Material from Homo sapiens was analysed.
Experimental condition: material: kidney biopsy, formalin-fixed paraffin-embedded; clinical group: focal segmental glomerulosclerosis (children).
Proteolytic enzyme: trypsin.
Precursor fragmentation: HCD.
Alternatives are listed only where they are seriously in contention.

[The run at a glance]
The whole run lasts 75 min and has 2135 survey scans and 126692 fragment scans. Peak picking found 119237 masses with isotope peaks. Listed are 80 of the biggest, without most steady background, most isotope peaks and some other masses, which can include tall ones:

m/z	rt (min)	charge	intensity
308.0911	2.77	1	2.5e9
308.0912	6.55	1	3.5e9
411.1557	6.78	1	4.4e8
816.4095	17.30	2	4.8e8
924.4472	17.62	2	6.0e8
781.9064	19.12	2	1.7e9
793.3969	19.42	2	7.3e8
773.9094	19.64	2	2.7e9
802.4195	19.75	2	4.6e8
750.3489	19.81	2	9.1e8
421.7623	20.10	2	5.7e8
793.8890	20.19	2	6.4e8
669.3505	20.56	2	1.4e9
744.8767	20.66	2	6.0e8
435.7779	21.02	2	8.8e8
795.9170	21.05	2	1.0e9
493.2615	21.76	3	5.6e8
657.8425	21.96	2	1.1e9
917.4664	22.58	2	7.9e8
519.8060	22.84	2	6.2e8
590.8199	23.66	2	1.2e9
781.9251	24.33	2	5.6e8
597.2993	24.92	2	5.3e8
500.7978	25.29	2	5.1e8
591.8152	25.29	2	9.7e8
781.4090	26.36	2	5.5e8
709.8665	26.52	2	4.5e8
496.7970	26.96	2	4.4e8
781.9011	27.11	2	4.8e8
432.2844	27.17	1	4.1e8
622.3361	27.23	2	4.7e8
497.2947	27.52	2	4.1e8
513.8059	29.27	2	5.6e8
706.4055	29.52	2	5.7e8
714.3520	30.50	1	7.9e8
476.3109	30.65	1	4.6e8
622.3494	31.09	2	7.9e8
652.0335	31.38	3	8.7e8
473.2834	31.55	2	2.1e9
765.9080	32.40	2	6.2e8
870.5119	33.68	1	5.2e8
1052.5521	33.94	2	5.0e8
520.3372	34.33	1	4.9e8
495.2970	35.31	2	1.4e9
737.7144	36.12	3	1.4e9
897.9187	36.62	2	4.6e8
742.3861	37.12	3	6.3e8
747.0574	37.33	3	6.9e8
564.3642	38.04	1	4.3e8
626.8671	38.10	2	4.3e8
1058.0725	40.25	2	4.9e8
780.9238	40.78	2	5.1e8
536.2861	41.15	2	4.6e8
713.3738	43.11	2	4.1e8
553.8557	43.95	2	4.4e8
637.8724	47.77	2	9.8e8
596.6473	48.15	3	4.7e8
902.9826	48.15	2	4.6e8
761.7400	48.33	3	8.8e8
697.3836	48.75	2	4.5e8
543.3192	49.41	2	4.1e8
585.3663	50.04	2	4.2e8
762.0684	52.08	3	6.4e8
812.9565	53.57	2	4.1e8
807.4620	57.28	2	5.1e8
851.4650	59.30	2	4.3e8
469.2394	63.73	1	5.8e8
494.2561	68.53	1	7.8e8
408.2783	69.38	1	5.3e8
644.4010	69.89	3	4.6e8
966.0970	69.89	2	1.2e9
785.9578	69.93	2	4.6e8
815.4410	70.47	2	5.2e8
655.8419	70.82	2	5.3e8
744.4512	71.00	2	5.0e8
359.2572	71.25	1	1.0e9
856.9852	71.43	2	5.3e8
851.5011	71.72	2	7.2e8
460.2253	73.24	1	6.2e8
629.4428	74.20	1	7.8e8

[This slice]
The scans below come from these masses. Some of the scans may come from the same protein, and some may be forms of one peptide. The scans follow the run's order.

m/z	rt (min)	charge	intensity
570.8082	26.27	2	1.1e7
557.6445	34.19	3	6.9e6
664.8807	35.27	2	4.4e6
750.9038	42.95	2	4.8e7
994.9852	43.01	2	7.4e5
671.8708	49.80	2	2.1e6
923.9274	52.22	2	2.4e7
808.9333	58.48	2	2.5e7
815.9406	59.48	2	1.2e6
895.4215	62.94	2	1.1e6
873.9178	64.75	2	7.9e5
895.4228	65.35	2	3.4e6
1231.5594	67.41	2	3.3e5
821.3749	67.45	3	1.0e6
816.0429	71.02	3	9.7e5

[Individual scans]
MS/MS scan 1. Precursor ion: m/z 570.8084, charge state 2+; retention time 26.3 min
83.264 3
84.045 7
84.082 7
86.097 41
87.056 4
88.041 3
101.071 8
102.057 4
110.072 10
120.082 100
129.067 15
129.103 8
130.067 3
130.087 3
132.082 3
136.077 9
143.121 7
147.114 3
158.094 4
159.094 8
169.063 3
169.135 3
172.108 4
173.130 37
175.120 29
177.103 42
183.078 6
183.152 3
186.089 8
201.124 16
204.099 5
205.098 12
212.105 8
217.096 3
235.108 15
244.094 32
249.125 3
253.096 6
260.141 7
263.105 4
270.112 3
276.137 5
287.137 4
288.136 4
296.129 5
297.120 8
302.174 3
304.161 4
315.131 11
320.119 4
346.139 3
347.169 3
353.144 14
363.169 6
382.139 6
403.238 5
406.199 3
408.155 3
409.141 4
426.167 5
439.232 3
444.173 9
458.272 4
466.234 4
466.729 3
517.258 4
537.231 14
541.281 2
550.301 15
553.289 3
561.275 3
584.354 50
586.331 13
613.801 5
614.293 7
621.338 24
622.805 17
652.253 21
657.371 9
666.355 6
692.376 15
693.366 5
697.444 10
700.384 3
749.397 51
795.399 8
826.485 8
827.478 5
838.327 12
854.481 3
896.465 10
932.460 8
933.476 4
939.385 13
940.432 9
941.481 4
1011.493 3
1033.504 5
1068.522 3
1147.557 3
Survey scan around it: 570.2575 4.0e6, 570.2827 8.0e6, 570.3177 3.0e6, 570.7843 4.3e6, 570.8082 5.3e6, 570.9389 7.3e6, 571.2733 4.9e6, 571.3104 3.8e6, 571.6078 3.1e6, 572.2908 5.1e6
Matched peaks: 175.120 y1+; 584.354 y5+; 697.444 y6+; 826.485 y7+; 315.131 b3+; 444.173 b4+; 158.094 y1-NH3+; 169.063 b2-H2O+; 297.120 b3-H2O+; 426.167 b4-H2O+; 102.057 a1+; 287.137 a3+; 84.045 imm E-H2O; 86.097 imm L/I; 87.056 imm N; 101.071 imm Q
Suggested sequence: (+27.99)-TGQEIPVNVR
Assignment confidence: outside chance
Other candidates: none
Protein: Cytosolic non-specific dipeptidase (CNDP2, Q96KP4), if the peptide is right

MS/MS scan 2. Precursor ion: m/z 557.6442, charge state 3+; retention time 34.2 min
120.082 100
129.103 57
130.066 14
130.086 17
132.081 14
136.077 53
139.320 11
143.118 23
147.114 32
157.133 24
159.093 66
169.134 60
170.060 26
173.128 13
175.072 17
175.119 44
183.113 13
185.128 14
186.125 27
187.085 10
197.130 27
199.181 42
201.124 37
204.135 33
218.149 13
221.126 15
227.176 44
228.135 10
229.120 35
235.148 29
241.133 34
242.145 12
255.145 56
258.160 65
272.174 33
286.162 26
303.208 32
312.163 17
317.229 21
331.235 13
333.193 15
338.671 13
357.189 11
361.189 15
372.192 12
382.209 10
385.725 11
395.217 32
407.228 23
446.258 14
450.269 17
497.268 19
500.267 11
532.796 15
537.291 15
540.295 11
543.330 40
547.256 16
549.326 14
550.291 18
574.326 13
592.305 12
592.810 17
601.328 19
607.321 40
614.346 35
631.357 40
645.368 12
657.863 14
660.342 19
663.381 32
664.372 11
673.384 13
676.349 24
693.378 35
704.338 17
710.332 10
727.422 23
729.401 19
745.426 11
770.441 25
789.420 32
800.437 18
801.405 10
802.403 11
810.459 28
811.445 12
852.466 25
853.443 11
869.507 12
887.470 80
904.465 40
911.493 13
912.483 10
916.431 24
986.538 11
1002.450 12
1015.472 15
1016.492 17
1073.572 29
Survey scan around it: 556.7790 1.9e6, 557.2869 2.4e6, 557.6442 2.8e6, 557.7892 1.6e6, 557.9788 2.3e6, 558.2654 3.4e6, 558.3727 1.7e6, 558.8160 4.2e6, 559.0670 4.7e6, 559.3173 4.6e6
Matched peaks: 175.119 y1+; 317.229 y2+; 543.330 y4+; 729.401 y5+; 800.437 y6+; 887.470 y7+; 986.538 y8+; 1073.572 y9+; 537.291 y9++; 601.328 y10++; 657.863 y11++; 693.378 y12++; 357.189 b3+; 592.305 y10-H2O++; 592.810 y10-NH3++; 853.443 b8-H2O+; 258.160 a2+; 159.093 imm W
Suggested sequence: WVAIQSVSAWPEK(+14.02)R
Assignment confidence: favoured
Other candidates: WVAIQSVSAWPE(+14.02)KR, outside chance
Protein: Cytosolic non-specific dipeptidase (CNDP2, Q96KP4)

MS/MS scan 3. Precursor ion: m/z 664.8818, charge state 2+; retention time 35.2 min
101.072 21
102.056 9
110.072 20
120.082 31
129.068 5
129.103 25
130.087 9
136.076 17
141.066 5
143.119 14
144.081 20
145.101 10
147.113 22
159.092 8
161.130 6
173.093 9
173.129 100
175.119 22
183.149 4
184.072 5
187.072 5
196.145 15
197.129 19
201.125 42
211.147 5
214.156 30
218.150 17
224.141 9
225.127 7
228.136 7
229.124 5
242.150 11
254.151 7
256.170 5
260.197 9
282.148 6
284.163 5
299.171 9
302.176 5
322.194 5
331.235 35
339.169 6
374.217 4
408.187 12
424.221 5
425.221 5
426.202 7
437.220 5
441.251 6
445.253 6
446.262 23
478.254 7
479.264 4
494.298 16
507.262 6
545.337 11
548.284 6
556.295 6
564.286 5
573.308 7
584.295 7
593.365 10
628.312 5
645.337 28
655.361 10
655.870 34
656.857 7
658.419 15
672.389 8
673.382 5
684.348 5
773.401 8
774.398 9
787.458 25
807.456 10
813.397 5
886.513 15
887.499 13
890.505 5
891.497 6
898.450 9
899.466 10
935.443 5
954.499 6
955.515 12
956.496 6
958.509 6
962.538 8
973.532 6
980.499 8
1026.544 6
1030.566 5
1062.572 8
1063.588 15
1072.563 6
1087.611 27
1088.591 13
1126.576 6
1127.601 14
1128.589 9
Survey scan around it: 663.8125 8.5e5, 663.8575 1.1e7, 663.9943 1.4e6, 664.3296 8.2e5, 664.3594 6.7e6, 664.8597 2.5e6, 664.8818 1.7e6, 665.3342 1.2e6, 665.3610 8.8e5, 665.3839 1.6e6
Matched peaks: nothing assigned
Suggested sequence: none found

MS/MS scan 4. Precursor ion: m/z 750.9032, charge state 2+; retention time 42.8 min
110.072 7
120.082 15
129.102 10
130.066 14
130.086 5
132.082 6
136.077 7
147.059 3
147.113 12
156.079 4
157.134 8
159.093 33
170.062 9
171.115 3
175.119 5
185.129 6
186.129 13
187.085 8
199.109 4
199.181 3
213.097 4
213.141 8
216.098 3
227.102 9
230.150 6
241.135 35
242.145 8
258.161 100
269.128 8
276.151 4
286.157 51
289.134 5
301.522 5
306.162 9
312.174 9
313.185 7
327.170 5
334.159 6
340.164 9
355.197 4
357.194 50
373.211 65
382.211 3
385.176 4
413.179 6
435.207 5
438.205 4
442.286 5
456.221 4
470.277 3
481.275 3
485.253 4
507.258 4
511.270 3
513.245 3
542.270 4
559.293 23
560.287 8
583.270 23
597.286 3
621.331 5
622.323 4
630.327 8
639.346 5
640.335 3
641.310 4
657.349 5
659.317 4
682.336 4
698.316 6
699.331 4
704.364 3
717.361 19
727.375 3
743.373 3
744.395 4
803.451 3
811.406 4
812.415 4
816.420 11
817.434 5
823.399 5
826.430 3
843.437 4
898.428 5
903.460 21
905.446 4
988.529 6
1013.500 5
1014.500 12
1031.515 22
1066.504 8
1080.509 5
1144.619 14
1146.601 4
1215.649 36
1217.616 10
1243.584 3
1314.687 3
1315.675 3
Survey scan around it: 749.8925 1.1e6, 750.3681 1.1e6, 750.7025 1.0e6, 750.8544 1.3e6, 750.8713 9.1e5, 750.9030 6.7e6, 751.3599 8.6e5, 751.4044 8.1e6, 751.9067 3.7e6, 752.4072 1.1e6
Matched peaks: 147.113 y1+; 276.151 y2+; 373.211 y3+; 559.293 y4+; 630.327 y5+; 717.361 y6+; 816.420 y7+; 903.460 y8+; 1031.515 y9+; 1144.619 y10+; 1215.649 y11+; 1314.687 y12+; 286.157 b2+; 357.194 b3+; 470.277 b4+; 129.102 y1-H2O+; 130.086 y1-NH3+; 355.197 y3-H2O+; 542.270 y4-NH3+; 1013.500 y9-H2O+; 1014.500 y9-NH3+; 507.258 y9-H2O++; 258.161 a2+; 442.286 a4+; 157.134 internal-AI-CO; 171.115 internal-VA; 185.129 internal-AI; 199.109 internal-PE-CO; 216.098 internal-QS; 227.102 internal-PE; 159.093 imm W
Suggested sequence: WVAIQSVSAWPEK
Assignment confidence: secure
Other candidates: none
Protein: Cytosolic non-specific dipeptidase (CNDP2, Q96KP4)

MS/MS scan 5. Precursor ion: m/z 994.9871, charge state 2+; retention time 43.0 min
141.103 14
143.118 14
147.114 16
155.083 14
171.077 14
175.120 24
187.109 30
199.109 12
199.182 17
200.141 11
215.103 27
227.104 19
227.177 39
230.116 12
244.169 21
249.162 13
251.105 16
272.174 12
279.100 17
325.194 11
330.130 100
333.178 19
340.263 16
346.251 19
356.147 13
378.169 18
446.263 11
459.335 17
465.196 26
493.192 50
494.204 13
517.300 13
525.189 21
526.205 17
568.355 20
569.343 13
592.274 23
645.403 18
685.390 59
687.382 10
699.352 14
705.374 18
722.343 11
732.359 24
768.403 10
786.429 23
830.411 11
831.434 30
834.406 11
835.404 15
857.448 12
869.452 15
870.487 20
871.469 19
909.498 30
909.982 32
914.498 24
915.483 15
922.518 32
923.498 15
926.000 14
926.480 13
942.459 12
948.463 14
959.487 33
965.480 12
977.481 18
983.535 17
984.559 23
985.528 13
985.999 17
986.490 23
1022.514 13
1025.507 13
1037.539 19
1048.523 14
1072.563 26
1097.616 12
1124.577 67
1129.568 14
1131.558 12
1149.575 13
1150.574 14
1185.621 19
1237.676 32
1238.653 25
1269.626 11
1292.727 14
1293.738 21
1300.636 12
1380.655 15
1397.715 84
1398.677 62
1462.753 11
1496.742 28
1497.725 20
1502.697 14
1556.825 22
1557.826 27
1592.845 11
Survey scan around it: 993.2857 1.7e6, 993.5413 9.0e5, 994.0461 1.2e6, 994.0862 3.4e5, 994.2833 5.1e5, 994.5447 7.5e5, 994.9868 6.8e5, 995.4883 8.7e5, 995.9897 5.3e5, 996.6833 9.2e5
Matched peaks: 147.114 y1+; 346.251 y3+; 459.335 y4+; 645.403 y5+; 922.518 y7+; 1037.539 y8+; 1124.577 y9+; 1237.676 y10+; 1397.715 y11+; 699.352 y11++; 1496.742 y12+; 830.411 y13++; 215.103 b2+; 330.130 b3+; 493.192 b4+; 1380.655 y11-NH3+; 187.109 a2+; 465.196 a4+; 378.169 internal-VDY
Suggested sequence: DVDYVC(+57.02)ISDNYWLGK(+14.02)K
Assignment confidence: favoured
Other candidates: DVDYVC(+57.02)ISDNYWLGKK(+14.02), outside chance
Protein: Cytosolic non-specific dipeptidase (CNDP2, Q96KP4)

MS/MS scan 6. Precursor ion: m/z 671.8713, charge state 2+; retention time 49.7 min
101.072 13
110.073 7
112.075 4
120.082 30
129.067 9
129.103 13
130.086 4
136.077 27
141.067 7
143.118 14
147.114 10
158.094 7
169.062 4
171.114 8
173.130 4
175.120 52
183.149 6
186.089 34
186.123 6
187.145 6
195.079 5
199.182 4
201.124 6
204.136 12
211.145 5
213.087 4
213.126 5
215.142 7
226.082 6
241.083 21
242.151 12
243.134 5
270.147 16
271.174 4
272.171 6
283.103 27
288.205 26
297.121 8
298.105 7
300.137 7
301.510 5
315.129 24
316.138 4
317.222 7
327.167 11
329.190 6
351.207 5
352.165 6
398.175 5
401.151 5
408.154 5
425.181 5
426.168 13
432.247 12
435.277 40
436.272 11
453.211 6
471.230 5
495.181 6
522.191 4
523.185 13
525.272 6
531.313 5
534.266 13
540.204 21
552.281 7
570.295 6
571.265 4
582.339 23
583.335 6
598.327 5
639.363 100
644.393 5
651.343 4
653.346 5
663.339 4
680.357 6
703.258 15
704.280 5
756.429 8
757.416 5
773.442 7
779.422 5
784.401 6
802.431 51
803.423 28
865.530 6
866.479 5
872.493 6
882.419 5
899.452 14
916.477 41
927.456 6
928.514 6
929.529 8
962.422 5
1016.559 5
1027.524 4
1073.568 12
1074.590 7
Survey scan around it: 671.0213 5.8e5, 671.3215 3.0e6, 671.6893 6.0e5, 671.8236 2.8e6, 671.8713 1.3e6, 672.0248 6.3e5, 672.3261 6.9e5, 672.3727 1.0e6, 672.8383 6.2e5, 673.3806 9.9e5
Matched peaks: 147.114 y1+; 204.136 y2+; 317.222 y3+; 432.247 y4+; 531.313 y5+; 644.393 y6+; 773.442 y7+; 872.493 y8+; 1016.559 y10+; 1073.568 y11+; 270.147 b2+; 327.167 b3+; 570.295 b6+; 129.103 y1-H2O+; 130.086 y1-NH3+; 186.123 y2-H2O+; 756.429 y7-NH3+; 453.211 b5-H2O+; 552.281 b6-H2O+; 129.067 a1+; 242.151 a2+; 663.339 precursor-NH3++; 101.072 imm Q
Suggested sequence: (+27.99)-QLGGSVELVDIGK
Assignment confidence: uncertain
Other candidates: none
Protein: Cytosolic non-specific dipeptidase (CNDP2, Q96KP4), if the peptide is right

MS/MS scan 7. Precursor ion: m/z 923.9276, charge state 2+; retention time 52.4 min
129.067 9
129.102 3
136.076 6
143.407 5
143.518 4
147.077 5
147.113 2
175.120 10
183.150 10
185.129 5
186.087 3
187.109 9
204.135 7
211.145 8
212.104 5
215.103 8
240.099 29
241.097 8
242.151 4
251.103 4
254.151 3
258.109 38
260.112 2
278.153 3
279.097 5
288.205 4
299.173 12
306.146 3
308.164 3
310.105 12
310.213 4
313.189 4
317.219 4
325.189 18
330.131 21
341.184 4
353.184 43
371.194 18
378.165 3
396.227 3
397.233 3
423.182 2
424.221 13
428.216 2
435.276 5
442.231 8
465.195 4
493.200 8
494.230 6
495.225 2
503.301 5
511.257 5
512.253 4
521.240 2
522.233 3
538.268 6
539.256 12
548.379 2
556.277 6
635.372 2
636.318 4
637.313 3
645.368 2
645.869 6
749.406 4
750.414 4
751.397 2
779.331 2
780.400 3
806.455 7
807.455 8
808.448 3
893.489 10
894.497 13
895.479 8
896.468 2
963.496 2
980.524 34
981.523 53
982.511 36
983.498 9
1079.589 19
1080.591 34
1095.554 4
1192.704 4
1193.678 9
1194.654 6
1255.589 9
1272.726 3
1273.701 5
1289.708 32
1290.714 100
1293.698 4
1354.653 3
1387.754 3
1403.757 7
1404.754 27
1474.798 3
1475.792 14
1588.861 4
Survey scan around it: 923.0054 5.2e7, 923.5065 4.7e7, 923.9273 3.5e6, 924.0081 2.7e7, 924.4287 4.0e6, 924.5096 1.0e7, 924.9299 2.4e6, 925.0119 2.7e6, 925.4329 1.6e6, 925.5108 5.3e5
Matched peaks: 147.113 y1+; 204.135 y2+; 317.219 y3+; 503.301 y4+; 780.400 y6+; 1095.554 y9+; 1255.589 y10+; 1354.653 y11+; 215.103 b2+; 330.131 b3+; 493.200 b4+; 129.102 y1-H2O+; 187.109 a2+; 136.076 imm Y
Suggested sequence: DVDYVC(+57.02)ISDNYWLGK
Assignment confidence: probable
Other candidates: none
Protein: Cytosolic non-specific dipeptidase (CNDP2, Q96KP4)
Likely co-fragmented peptide: EQLANPIVSSGNSLFLR [z=2] - 175.120 y1+; 258.109 b2+; 288.205 y2+; 371.194 b3+; 435.276 y3+; 442.231 b4+; 556.277 b5+; 806.455 y7+; 893.489 y8+; 980.524 y9+; 1079.589 y10+

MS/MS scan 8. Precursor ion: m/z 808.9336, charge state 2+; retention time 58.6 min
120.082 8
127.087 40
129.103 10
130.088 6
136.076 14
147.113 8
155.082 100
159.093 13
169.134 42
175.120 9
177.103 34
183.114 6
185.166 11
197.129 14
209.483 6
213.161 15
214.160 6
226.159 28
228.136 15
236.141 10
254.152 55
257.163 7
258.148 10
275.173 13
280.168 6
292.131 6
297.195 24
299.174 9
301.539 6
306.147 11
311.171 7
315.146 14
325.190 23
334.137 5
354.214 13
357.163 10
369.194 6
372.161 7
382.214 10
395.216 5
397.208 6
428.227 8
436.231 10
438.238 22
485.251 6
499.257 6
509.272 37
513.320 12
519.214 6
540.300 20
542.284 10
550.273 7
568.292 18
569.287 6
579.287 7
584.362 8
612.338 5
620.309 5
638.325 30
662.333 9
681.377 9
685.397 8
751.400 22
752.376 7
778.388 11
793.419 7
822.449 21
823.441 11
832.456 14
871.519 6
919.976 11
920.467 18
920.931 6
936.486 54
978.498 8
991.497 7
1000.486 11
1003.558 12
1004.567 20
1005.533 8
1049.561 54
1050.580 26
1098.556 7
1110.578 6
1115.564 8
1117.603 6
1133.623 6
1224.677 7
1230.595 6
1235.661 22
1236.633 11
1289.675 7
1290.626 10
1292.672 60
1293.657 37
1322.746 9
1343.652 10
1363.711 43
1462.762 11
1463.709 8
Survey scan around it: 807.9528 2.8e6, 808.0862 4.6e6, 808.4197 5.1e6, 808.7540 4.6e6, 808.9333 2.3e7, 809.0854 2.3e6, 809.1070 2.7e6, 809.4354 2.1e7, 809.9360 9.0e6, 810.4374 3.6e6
Matched peaks: 147.113 y1+; 275.173 y2+; 438.238 y3+; 509.272 y4+; 638.325 y5+; 751.400 y6+; 822.449 y7+; 936.486 y8+; 1049.561 y9+; 1235.661 y10+; 1292.672 y11+; 1363.711 y12+; 1462.762 y13+; 155.082 b2+; 254.152 b3+; 325.190 b4+; 382.214 b5+; 568.292 b6+; 681.377 b7+; 129.103 y1-H2O+; 130.088 y1-NH3+; 257.163 y2-H2O+; 258.148 y2-NH3+; 620.309 y5-H2O+; 236.141 b3-H2O+; 550.273 b6-H2O+; 778.388 b8-NH3+; 127.087 a2+; 226.159 a3+; 297.195 a4+; 354.214 a5+; 540.300 a6+; 169.134 internal-PV-CO; 197.129 internal-PV; 228.136 internal-IN; 292.131 internal-YQ; 299.174 internal-INA; 315.146 internal-AGW; 485.251 internal-WINA; 136.076 imm Y; 159.093 imm W
Suggested sequence: GPVAGWINALEAYQK
Assignment confidence: secure
Other candidates: none
Protein: Cytosolic non-specific dipeptidase (CNDP2, Q96KP4)

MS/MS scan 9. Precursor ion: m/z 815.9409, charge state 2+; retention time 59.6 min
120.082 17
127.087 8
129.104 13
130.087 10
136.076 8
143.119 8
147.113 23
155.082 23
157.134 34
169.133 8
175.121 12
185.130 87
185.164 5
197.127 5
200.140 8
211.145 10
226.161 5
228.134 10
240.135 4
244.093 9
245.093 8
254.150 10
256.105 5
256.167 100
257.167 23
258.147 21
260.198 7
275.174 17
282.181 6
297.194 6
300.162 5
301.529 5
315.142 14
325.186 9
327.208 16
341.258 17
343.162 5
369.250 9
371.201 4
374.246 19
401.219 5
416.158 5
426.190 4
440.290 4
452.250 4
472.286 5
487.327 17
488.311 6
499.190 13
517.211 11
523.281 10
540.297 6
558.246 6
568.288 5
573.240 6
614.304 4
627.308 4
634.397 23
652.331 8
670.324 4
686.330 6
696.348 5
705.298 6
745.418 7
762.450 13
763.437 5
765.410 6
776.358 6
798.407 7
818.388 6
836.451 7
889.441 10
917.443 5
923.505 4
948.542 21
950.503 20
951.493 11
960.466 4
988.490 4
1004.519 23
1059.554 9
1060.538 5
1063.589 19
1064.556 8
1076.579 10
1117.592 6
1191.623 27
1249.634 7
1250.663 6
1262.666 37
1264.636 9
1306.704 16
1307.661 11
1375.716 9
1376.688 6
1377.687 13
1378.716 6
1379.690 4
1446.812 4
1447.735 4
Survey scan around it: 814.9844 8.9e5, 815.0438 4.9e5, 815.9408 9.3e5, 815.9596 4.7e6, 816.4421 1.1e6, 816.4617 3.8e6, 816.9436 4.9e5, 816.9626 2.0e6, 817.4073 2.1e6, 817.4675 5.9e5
Matched peaks: 147.113 y1+; 275.174 y2+; 652.331 y5+; 765.410 y6+; 836.451 y7+; 950.503 y8+; 1063.589 y9+; 1249.634 y10+; 1306.704 y11+; 155.082 b2+; 254.150 b3+; 325.186 b4+; 568.288 b6+; 129.104 y1-H2O+; 130.087 y1-NH3+; 258.147 y2-NH3+; 523.281 y9-H2O++; 127.087 a2+; 297.194 a4+; 540.297 a6+; 136.076 imm Y
Suggested sequence: GPVAGWINALE(+14.02)AYQK
Assignment confidence: outside chance
Other candidates: none
Protein: Cytosolic non-specific dipeptidase (CNDP2, Q96KP4), if the peptide is right

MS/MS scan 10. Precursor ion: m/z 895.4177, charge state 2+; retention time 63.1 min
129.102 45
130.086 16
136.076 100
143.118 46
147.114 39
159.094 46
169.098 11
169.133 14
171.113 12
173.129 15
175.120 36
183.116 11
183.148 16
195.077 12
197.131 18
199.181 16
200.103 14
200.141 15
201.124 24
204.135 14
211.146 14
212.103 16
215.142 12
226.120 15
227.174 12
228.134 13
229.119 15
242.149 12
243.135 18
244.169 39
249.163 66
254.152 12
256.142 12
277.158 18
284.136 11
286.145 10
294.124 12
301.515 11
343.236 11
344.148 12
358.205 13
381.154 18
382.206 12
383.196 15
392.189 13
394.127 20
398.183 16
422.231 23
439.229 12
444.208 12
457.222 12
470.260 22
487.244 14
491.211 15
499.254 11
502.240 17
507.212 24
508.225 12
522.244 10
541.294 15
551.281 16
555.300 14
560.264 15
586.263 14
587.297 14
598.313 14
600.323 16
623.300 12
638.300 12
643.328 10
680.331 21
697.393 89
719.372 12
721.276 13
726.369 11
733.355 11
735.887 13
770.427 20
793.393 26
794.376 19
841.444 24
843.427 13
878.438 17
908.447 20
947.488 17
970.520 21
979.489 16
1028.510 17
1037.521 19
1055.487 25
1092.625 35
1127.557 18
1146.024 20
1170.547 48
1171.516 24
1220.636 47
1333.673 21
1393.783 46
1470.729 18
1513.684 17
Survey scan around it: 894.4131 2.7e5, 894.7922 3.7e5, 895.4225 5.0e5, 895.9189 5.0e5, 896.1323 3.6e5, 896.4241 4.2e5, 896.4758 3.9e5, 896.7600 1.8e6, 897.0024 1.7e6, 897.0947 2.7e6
Matched peaks: 147.114 y1+; 551.281 y4+; 680.331 y5+; 908.447 y7+; 1170.547 y9+; 1513.684 y12+; 277.158 b2+; 392.189 b3+; 507.212 b4+; 129.102 y1-H2O+; 130.086 y1-NH3+; 200.141 y2-H2O+; 201.124 y2-NH3+; 1037.521 y8-H2O+; 249.163 a2+; 344.148 internal-DDI; 394.127 internal-YDD; 136.076 imm Y
Suggested sequence: LYDDIDFDIEE(+57.02)FAK
Assignment confidence: favoured
Other candidates: none
Protein: Cytosolic non-specific dipeptidase (CNDP2, Q96KP4), if the peptide is right

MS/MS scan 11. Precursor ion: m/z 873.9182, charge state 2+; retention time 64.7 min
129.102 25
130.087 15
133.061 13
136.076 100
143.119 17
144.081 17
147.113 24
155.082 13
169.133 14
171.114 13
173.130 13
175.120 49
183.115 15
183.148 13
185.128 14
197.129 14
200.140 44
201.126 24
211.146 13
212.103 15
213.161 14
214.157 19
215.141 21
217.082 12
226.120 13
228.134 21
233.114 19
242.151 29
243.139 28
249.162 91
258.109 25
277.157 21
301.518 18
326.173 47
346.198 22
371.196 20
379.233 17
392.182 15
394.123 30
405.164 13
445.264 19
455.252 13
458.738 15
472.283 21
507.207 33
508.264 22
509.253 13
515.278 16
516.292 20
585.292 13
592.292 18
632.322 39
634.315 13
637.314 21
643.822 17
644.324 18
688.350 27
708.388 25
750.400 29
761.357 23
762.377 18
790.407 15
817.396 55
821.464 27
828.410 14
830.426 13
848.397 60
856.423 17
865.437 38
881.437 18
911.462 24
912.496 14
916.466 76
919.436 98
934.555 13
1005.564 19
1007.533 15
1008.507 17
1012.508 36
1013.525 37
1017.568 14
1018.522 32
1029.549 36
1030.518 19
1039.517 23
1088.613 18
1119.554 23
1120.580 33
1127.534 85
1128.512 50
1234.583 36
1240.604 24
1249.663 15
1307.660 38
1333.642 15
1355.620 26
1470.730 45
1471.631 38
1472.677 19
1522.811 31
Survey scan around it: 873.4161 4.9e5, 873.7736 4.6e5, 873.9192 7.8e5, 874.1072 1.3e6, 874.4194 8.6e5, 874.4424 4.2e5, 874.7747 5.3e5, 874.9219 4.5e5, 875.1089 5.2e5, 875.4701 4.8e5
Matched peaks: 147.113 y1+; 637.314 y5+; 750.400 y6+; 865.437 y7+; 1012.508 y8+; 1127.534 y9+; 1240.604 y10+; 1355.620 y11+; 277.157 b2+; 392.182 b3+; 507.207 b4+; 129.102 y1-H2O+; 130.087 y1-NH3+; 200.140 y2-H2O+; 201.126 y2-NH3+; 848.397 y7-NH3+; 249.162 a2+; 394.123 internal-YDD; 136.076 imm Y
Suggested sequence: LYDDIDFDIE(+14.02)EFAK
Assignment confidence: outside chance
Other candidates: LYDDIDFDIEE(+14.02)FAK, outside chance
Protein: Cytosolic non-specific dipeptidase (CNDP2, Q96KP4), if the peptide is right

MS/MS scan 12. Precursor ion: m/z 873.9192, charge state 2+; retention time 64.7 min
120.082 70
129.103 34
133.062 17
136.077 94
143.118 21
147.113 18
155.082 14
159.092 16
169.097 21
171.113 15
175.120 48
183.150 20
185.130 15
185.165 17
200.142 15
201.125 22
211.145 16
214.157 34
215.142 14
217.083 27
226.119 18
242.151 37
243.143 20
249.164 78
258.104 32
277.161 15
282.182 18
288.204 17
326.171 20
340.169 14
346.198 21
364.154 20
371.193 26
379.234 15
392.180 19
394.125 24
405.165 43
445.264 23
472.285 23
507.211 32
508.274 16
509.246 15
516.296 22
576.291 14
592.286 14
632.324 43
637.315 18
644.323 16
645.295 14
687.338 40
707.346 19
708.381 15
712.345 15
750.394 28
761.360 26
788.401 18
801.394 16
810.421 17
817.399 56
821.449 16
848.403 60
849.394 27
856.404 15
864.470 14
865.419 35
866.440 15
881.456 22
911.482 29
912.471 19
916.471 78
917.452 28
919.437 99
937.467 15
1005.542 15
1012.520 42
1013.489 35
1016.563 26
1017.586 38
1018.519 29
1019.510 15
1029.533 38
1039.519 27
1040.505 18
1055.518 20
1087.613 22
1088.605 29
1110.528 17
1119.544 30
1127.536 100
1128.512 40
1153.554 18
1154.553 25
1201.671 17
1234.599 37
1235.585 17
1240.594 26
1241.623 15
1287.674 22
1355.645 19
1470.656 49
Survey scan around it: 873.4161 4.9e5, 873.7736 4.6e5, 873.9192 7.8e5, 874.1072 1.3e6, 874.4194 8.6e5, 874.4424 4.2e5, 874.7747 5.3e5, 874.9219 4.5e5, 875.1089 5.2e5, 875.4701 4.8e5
Matched peaks: 147.113 y1+; 508.274 y4+; 637.315 y5+; 750.394 y6+; 865.419 y7+; 1127.536 y9+; 1240.594 y10+; 1355.645 y11+; 1470.656 y12+; 392.180 b3+; 507.211 b4+; 129.103 y1-H2O+; 201.125 y2-NH3+; 848.403 y7-NH3+; 249.164 a2+; 394.125 internal-YDD; 120.082 imm F; 136.077 imm Y
Suggested sequence: LYDDIDFDIEE(+14.02)FAK
Assignment confidence: outside chance
Other candidates: LYDDIDFDIEEFAK(+14.02), outside chance
Protein: Cytosolic non-specific dipeptidase (CNDP2, Q96KP4), if the peptide is right

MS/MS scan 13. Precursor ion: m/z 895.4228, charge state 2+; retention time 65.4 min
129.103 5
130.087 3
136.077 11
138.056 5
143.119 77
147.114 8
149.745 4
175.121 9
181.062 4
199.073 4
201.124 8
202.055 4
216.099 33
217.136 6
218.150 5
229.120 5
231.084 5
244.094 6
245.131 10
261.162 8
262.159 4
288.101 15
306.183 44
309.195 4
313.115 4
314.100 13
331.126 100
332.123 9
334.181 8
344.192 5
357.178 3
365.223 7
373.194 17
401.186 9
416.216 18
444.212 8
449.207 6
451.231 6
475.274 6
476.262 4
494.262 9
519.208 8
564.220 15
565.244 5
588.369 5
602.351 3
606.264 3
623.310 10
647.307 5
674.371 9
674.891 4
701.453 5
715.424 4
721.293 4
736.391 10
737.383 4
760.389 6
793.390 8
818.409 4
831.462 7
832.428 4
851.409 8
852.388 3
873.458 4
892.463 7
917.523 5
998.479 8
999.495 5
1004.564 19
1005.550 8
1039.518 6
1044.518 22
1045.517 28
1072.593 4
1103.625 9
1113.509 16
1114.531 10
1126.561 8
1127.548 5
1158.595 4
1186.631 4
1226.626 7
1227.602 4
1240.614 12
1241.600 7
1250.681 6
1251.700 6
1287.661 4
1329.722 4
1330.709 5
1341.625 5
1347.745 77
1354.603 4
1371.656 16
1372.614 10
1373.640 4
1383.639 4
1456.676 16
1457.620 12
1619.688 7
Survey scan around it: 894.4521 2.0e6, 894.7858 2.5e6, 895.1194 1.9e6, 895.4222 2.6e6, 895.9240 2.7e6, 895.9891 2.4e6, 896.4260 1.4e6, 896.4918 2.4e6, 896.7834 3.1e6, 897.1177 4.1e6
Matched peaks: 147.114 y1+; 218.150 y2+; 365.223 y3+; 494.262 y4+; 623.310 y5+; 736.391 y6+; 851.409 y7+; 998.479 y8+; 1113.509 y9+; 1341.625 y11+; 1456.676 y12+; 1619.688 y13+; 334.181 b2+; 449.207 b3+; 564.220 b4+; 129.103 y1-H2O+; 130.087 y1-NH3+; 201.124 y2-NH3+; 143.119 a1+; 306.183 a2+; 136.077 imm Y
Suggested sequence: (+57.02)-LYDDIDFDIEEFAK
Assignment confidence: probable
Other candidates: none
Protein: Cytosolic non-specific dipeptidase (CNDP2, Q96KP4)

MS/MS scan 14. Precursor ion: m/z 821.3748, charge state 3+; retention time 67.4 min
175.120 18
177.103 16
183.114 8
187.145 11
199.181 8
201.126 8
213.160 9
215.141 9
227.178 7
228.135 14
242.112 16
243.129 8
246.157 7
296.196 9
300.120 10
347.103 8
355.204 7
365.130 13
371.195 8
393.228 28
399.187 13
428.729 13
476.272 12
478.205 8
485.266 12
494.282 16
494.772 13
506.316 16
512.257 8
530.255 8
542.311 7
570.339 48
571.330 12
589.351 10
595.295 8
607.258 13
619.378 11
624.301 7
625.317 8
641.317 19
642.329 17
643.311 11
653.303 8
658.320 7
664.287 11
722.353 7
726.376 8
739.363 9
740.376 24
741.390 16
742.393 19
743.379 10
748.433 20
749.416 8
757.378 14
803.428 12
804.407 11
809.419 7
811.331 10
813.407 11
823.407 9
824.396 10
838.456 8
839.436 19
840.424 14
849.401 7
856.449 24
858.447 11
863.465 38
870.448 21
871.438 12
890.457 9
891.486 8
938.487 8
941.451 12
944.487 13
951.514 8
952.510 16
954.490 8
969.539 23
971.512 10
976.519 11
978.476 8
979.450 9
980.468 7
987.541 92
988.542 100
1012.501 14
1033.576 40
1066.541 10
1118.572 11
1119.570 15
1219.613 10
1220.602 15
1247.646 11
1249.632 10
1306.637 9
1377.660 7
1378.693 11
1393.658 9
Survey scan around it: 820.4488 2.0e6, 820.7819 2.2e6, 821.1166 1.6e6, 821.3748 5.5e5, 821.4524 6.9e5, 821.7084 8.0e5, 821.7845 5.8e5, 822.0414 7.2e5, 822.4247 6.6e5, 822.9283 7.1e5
Matched peaks: 175.120 y1+; 246.157 y2+; 393.228 y3+; 506.316 y4+; 748.433 y6+; 863.465 y7+; 1033.576 y9+; 1249.632 y11+; 625.317 y11++; 365.130 b2+; 607.258 b4+; 664.287 b5+; 177.103 a1+
Suggested sequence: (+57.02)-FC(+57.02)LEGM(+15.99)EESGSEGLDELIFAR
Assignment confidence: probable
Other candidates: none
Protein: Cytosolic non-specific dipeptidase (CNDP2, Q96KP4)

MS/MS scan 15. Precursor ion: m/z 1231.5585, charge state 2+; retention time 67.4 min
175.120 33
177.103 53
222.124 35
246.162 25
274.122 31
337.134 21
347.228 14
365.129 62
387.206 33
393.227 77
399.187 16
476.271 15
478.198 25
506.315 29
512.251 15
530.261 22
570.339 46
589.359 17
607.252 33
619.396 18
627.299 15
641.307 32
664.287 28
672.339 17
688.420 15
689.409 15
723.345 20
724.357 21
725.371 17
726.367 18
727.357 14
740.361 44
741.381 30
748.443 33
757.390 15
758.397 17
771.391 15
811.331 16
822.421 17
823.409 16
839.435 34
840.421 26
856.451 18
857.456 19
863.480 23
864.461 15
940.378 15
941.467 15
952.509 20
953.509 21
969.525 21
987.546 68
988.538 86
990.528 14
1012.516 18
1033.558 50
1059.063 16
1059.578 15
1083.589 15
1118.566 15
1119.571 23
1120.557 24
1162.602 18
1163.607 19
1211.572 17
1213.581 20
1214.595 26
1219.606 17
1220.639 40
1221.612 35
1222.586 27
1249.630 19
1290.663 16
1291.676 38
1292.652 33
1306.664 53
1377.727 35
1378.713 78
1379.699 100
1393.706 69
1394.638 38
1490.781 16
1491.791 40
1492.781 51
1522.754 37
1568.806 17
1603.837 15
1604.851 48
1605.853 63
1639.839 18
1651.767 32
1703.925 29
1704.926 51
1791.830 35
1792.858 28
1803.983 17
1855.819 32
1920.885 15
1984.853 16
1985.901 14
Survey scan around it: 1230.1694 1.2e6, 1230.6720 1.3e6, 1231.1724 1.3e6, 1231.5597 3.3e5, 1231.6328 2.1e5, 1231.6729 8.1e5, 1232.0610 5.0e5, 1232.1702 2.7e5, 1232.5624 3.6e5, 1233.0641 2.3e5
Same neutral mass as scan 14, at another charge and at about the same time. Recurring here: that scan's b4+, b5+, y1+, y3+, y4+, y6+, y9+ and y11+.
Matched peaks: 175.120 y1+; 393.227 y3+; 506.315 y4+; 619.396 y5+; 748.443 y6+; 1033.558 y9+; 1162.602 y10+; 1249.630 y11+; 1306.664 y12+; 1393.706 y13+; 1522.754 y14+; 1651.767 y15+; 1855.819 y17+; 1984.853 y18+; 365.129 b2+; 607.252 b4+; 664.287 b5+; 1920.885 y18-CH4SO+; 177.103 a1+; 337.134 a2+; 1163.607 y10+ iso1
Suggested sequence: (+57.02)-FC(+57.02)LEGM(+15.99)EESGSEGLDELIFAR
Assignment confidence: favoured
Other candidates: none
Protein: Cytosolic non-specific dipeptidase (CNDP2, Q96KP4), if the peptide is right

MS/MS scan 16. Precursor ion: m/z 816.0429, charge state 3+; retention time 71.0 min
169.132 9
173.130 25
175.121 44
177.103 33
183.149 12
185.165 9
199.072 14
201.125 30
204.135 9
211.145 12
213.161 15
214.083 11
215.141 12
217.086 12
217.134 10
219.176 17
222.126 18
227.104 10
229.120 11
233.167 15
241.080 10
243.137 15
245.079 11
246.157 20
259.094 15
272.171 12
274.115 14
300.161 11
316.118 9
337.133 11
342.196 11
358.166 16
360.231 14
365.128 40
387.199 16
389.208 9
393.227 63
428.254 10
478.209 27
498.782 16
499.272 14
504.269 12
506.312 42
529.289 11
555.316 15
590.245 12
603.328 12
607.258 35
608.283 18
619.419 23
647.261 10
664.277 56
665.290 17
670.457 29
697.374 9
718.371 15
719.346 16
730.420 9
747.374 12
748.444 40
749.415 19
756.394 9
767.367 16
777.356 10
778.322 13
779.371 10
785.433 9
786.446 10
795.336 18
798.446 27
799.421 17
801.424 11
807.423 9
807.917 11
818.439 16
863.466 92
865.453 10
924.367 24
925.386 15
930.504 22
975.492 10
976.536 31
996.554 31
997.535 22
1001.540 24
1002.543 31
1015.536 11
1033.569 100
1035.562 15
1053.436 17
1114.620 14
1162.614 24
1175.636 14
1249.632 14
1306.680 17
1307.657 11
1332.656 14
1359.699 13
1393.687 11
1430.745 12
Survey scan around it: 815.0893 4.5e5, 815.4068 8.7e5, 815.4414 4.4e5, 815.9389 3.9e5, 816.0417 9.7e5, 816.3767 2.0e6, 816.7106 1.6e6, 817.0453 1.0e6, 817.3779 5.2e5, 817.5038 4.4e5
Against scan 14, this peptide measures about 16.00 Da lighter. Shared peaks include that scan's y1+, y2+, y3+, y4+, y6+, y7+, y9+ and y11+.
Matched peaks: 175.121 y1+; 246.157 y2+; 393.227 y3+; 506.312 y4+; 748.444 y6+; 863.466 y7+; 976.536 y8+; 1033.569 y9+; 1162.614 y10+; 1249.632 y11+; 1306.680 y12+; 1393.687 y13+; 365.128 b2+; 478.209 b3+; 607.258 b4+; 664.277 b5+; 924.367 b7+; 730.420 y6-H2O+; 177.103 a1+; 337.133 a2+
Suggested sequence: (+57.02)-FC(+57.02)LEGMEESGSEGLDELIFAR
Assignment confidence: probable
Other candidates: none
Protein: Cytosolic non-specific dipeptidase (CNDP2, Q96KP4)

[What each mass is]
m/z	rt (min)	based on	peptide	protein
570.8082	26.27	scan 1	(+27.99)-TGQEIPVNVR (only a guess)	CNDP2, if the peptide is right
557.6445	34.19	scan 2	WVAIQSVSAWPEK(+14.02)R (site uncertain)	CNDP2
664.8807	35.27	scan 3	unknown	-
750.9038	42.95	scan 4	WVAIQSVSAWPEK	CNDP2
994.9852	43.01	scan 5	DVDYVC(+57.02)ISDNYWLGK(+14.02)K (site uncertain)	CNDP2
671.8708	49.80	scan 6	(+27.99)-QLGGSVELVDIGK (only a guess)	CNDP2, if the peptide is right
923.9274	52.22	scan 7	DVDYVC(+57.02)ISDNYWLGK	CNDP2
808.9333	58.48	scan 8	GPVAGWINALEAYQK	CNDP2
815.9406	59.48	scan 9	GPVAGWINALE(+14.02)AYQK (only a guess)	CNDP2, if the peptide is right
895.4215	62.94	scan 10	LYDDIDFDIEE(+57.02)FAK (uncertain)	CNDP2, if the peptide is right
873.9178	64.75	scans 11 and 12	LYDDIDFDIEE(+14.02)FAK (only a guess)	CNDP2, if the peptide is right
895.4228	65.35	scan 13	(+57.02)-LYDDIDFDIEEFAK	CNDP2
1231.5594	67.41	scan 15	(+57.02)-FC(+57.02)LEGM(+15.99)EESGSEGLDELIFAR (uncertain)	CNDP2, if the peptide is right
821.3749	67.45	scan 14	(+57.02)-FC(+57.02)LEGM(+15.99)EESGSEGLDELIFAR	CNDP2
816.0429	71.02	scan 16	(+57.02)-FC(+57.02)LEGMEESGSEGLDELIFAR	CNDP2

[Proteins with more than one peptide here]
- Scans 2, 4, 5, 7, 8, 13, 14 and 16: 7 peptides of Cytosolic non-specific dipeptidase (CNDP2, Q96KP4). These scans cover residues 25-38, 135-149, 160-180, 187-202 and 276-289 of its 475 residues. Scans 1, 6, 9, 10, 11, 12 and 15 may belong here too.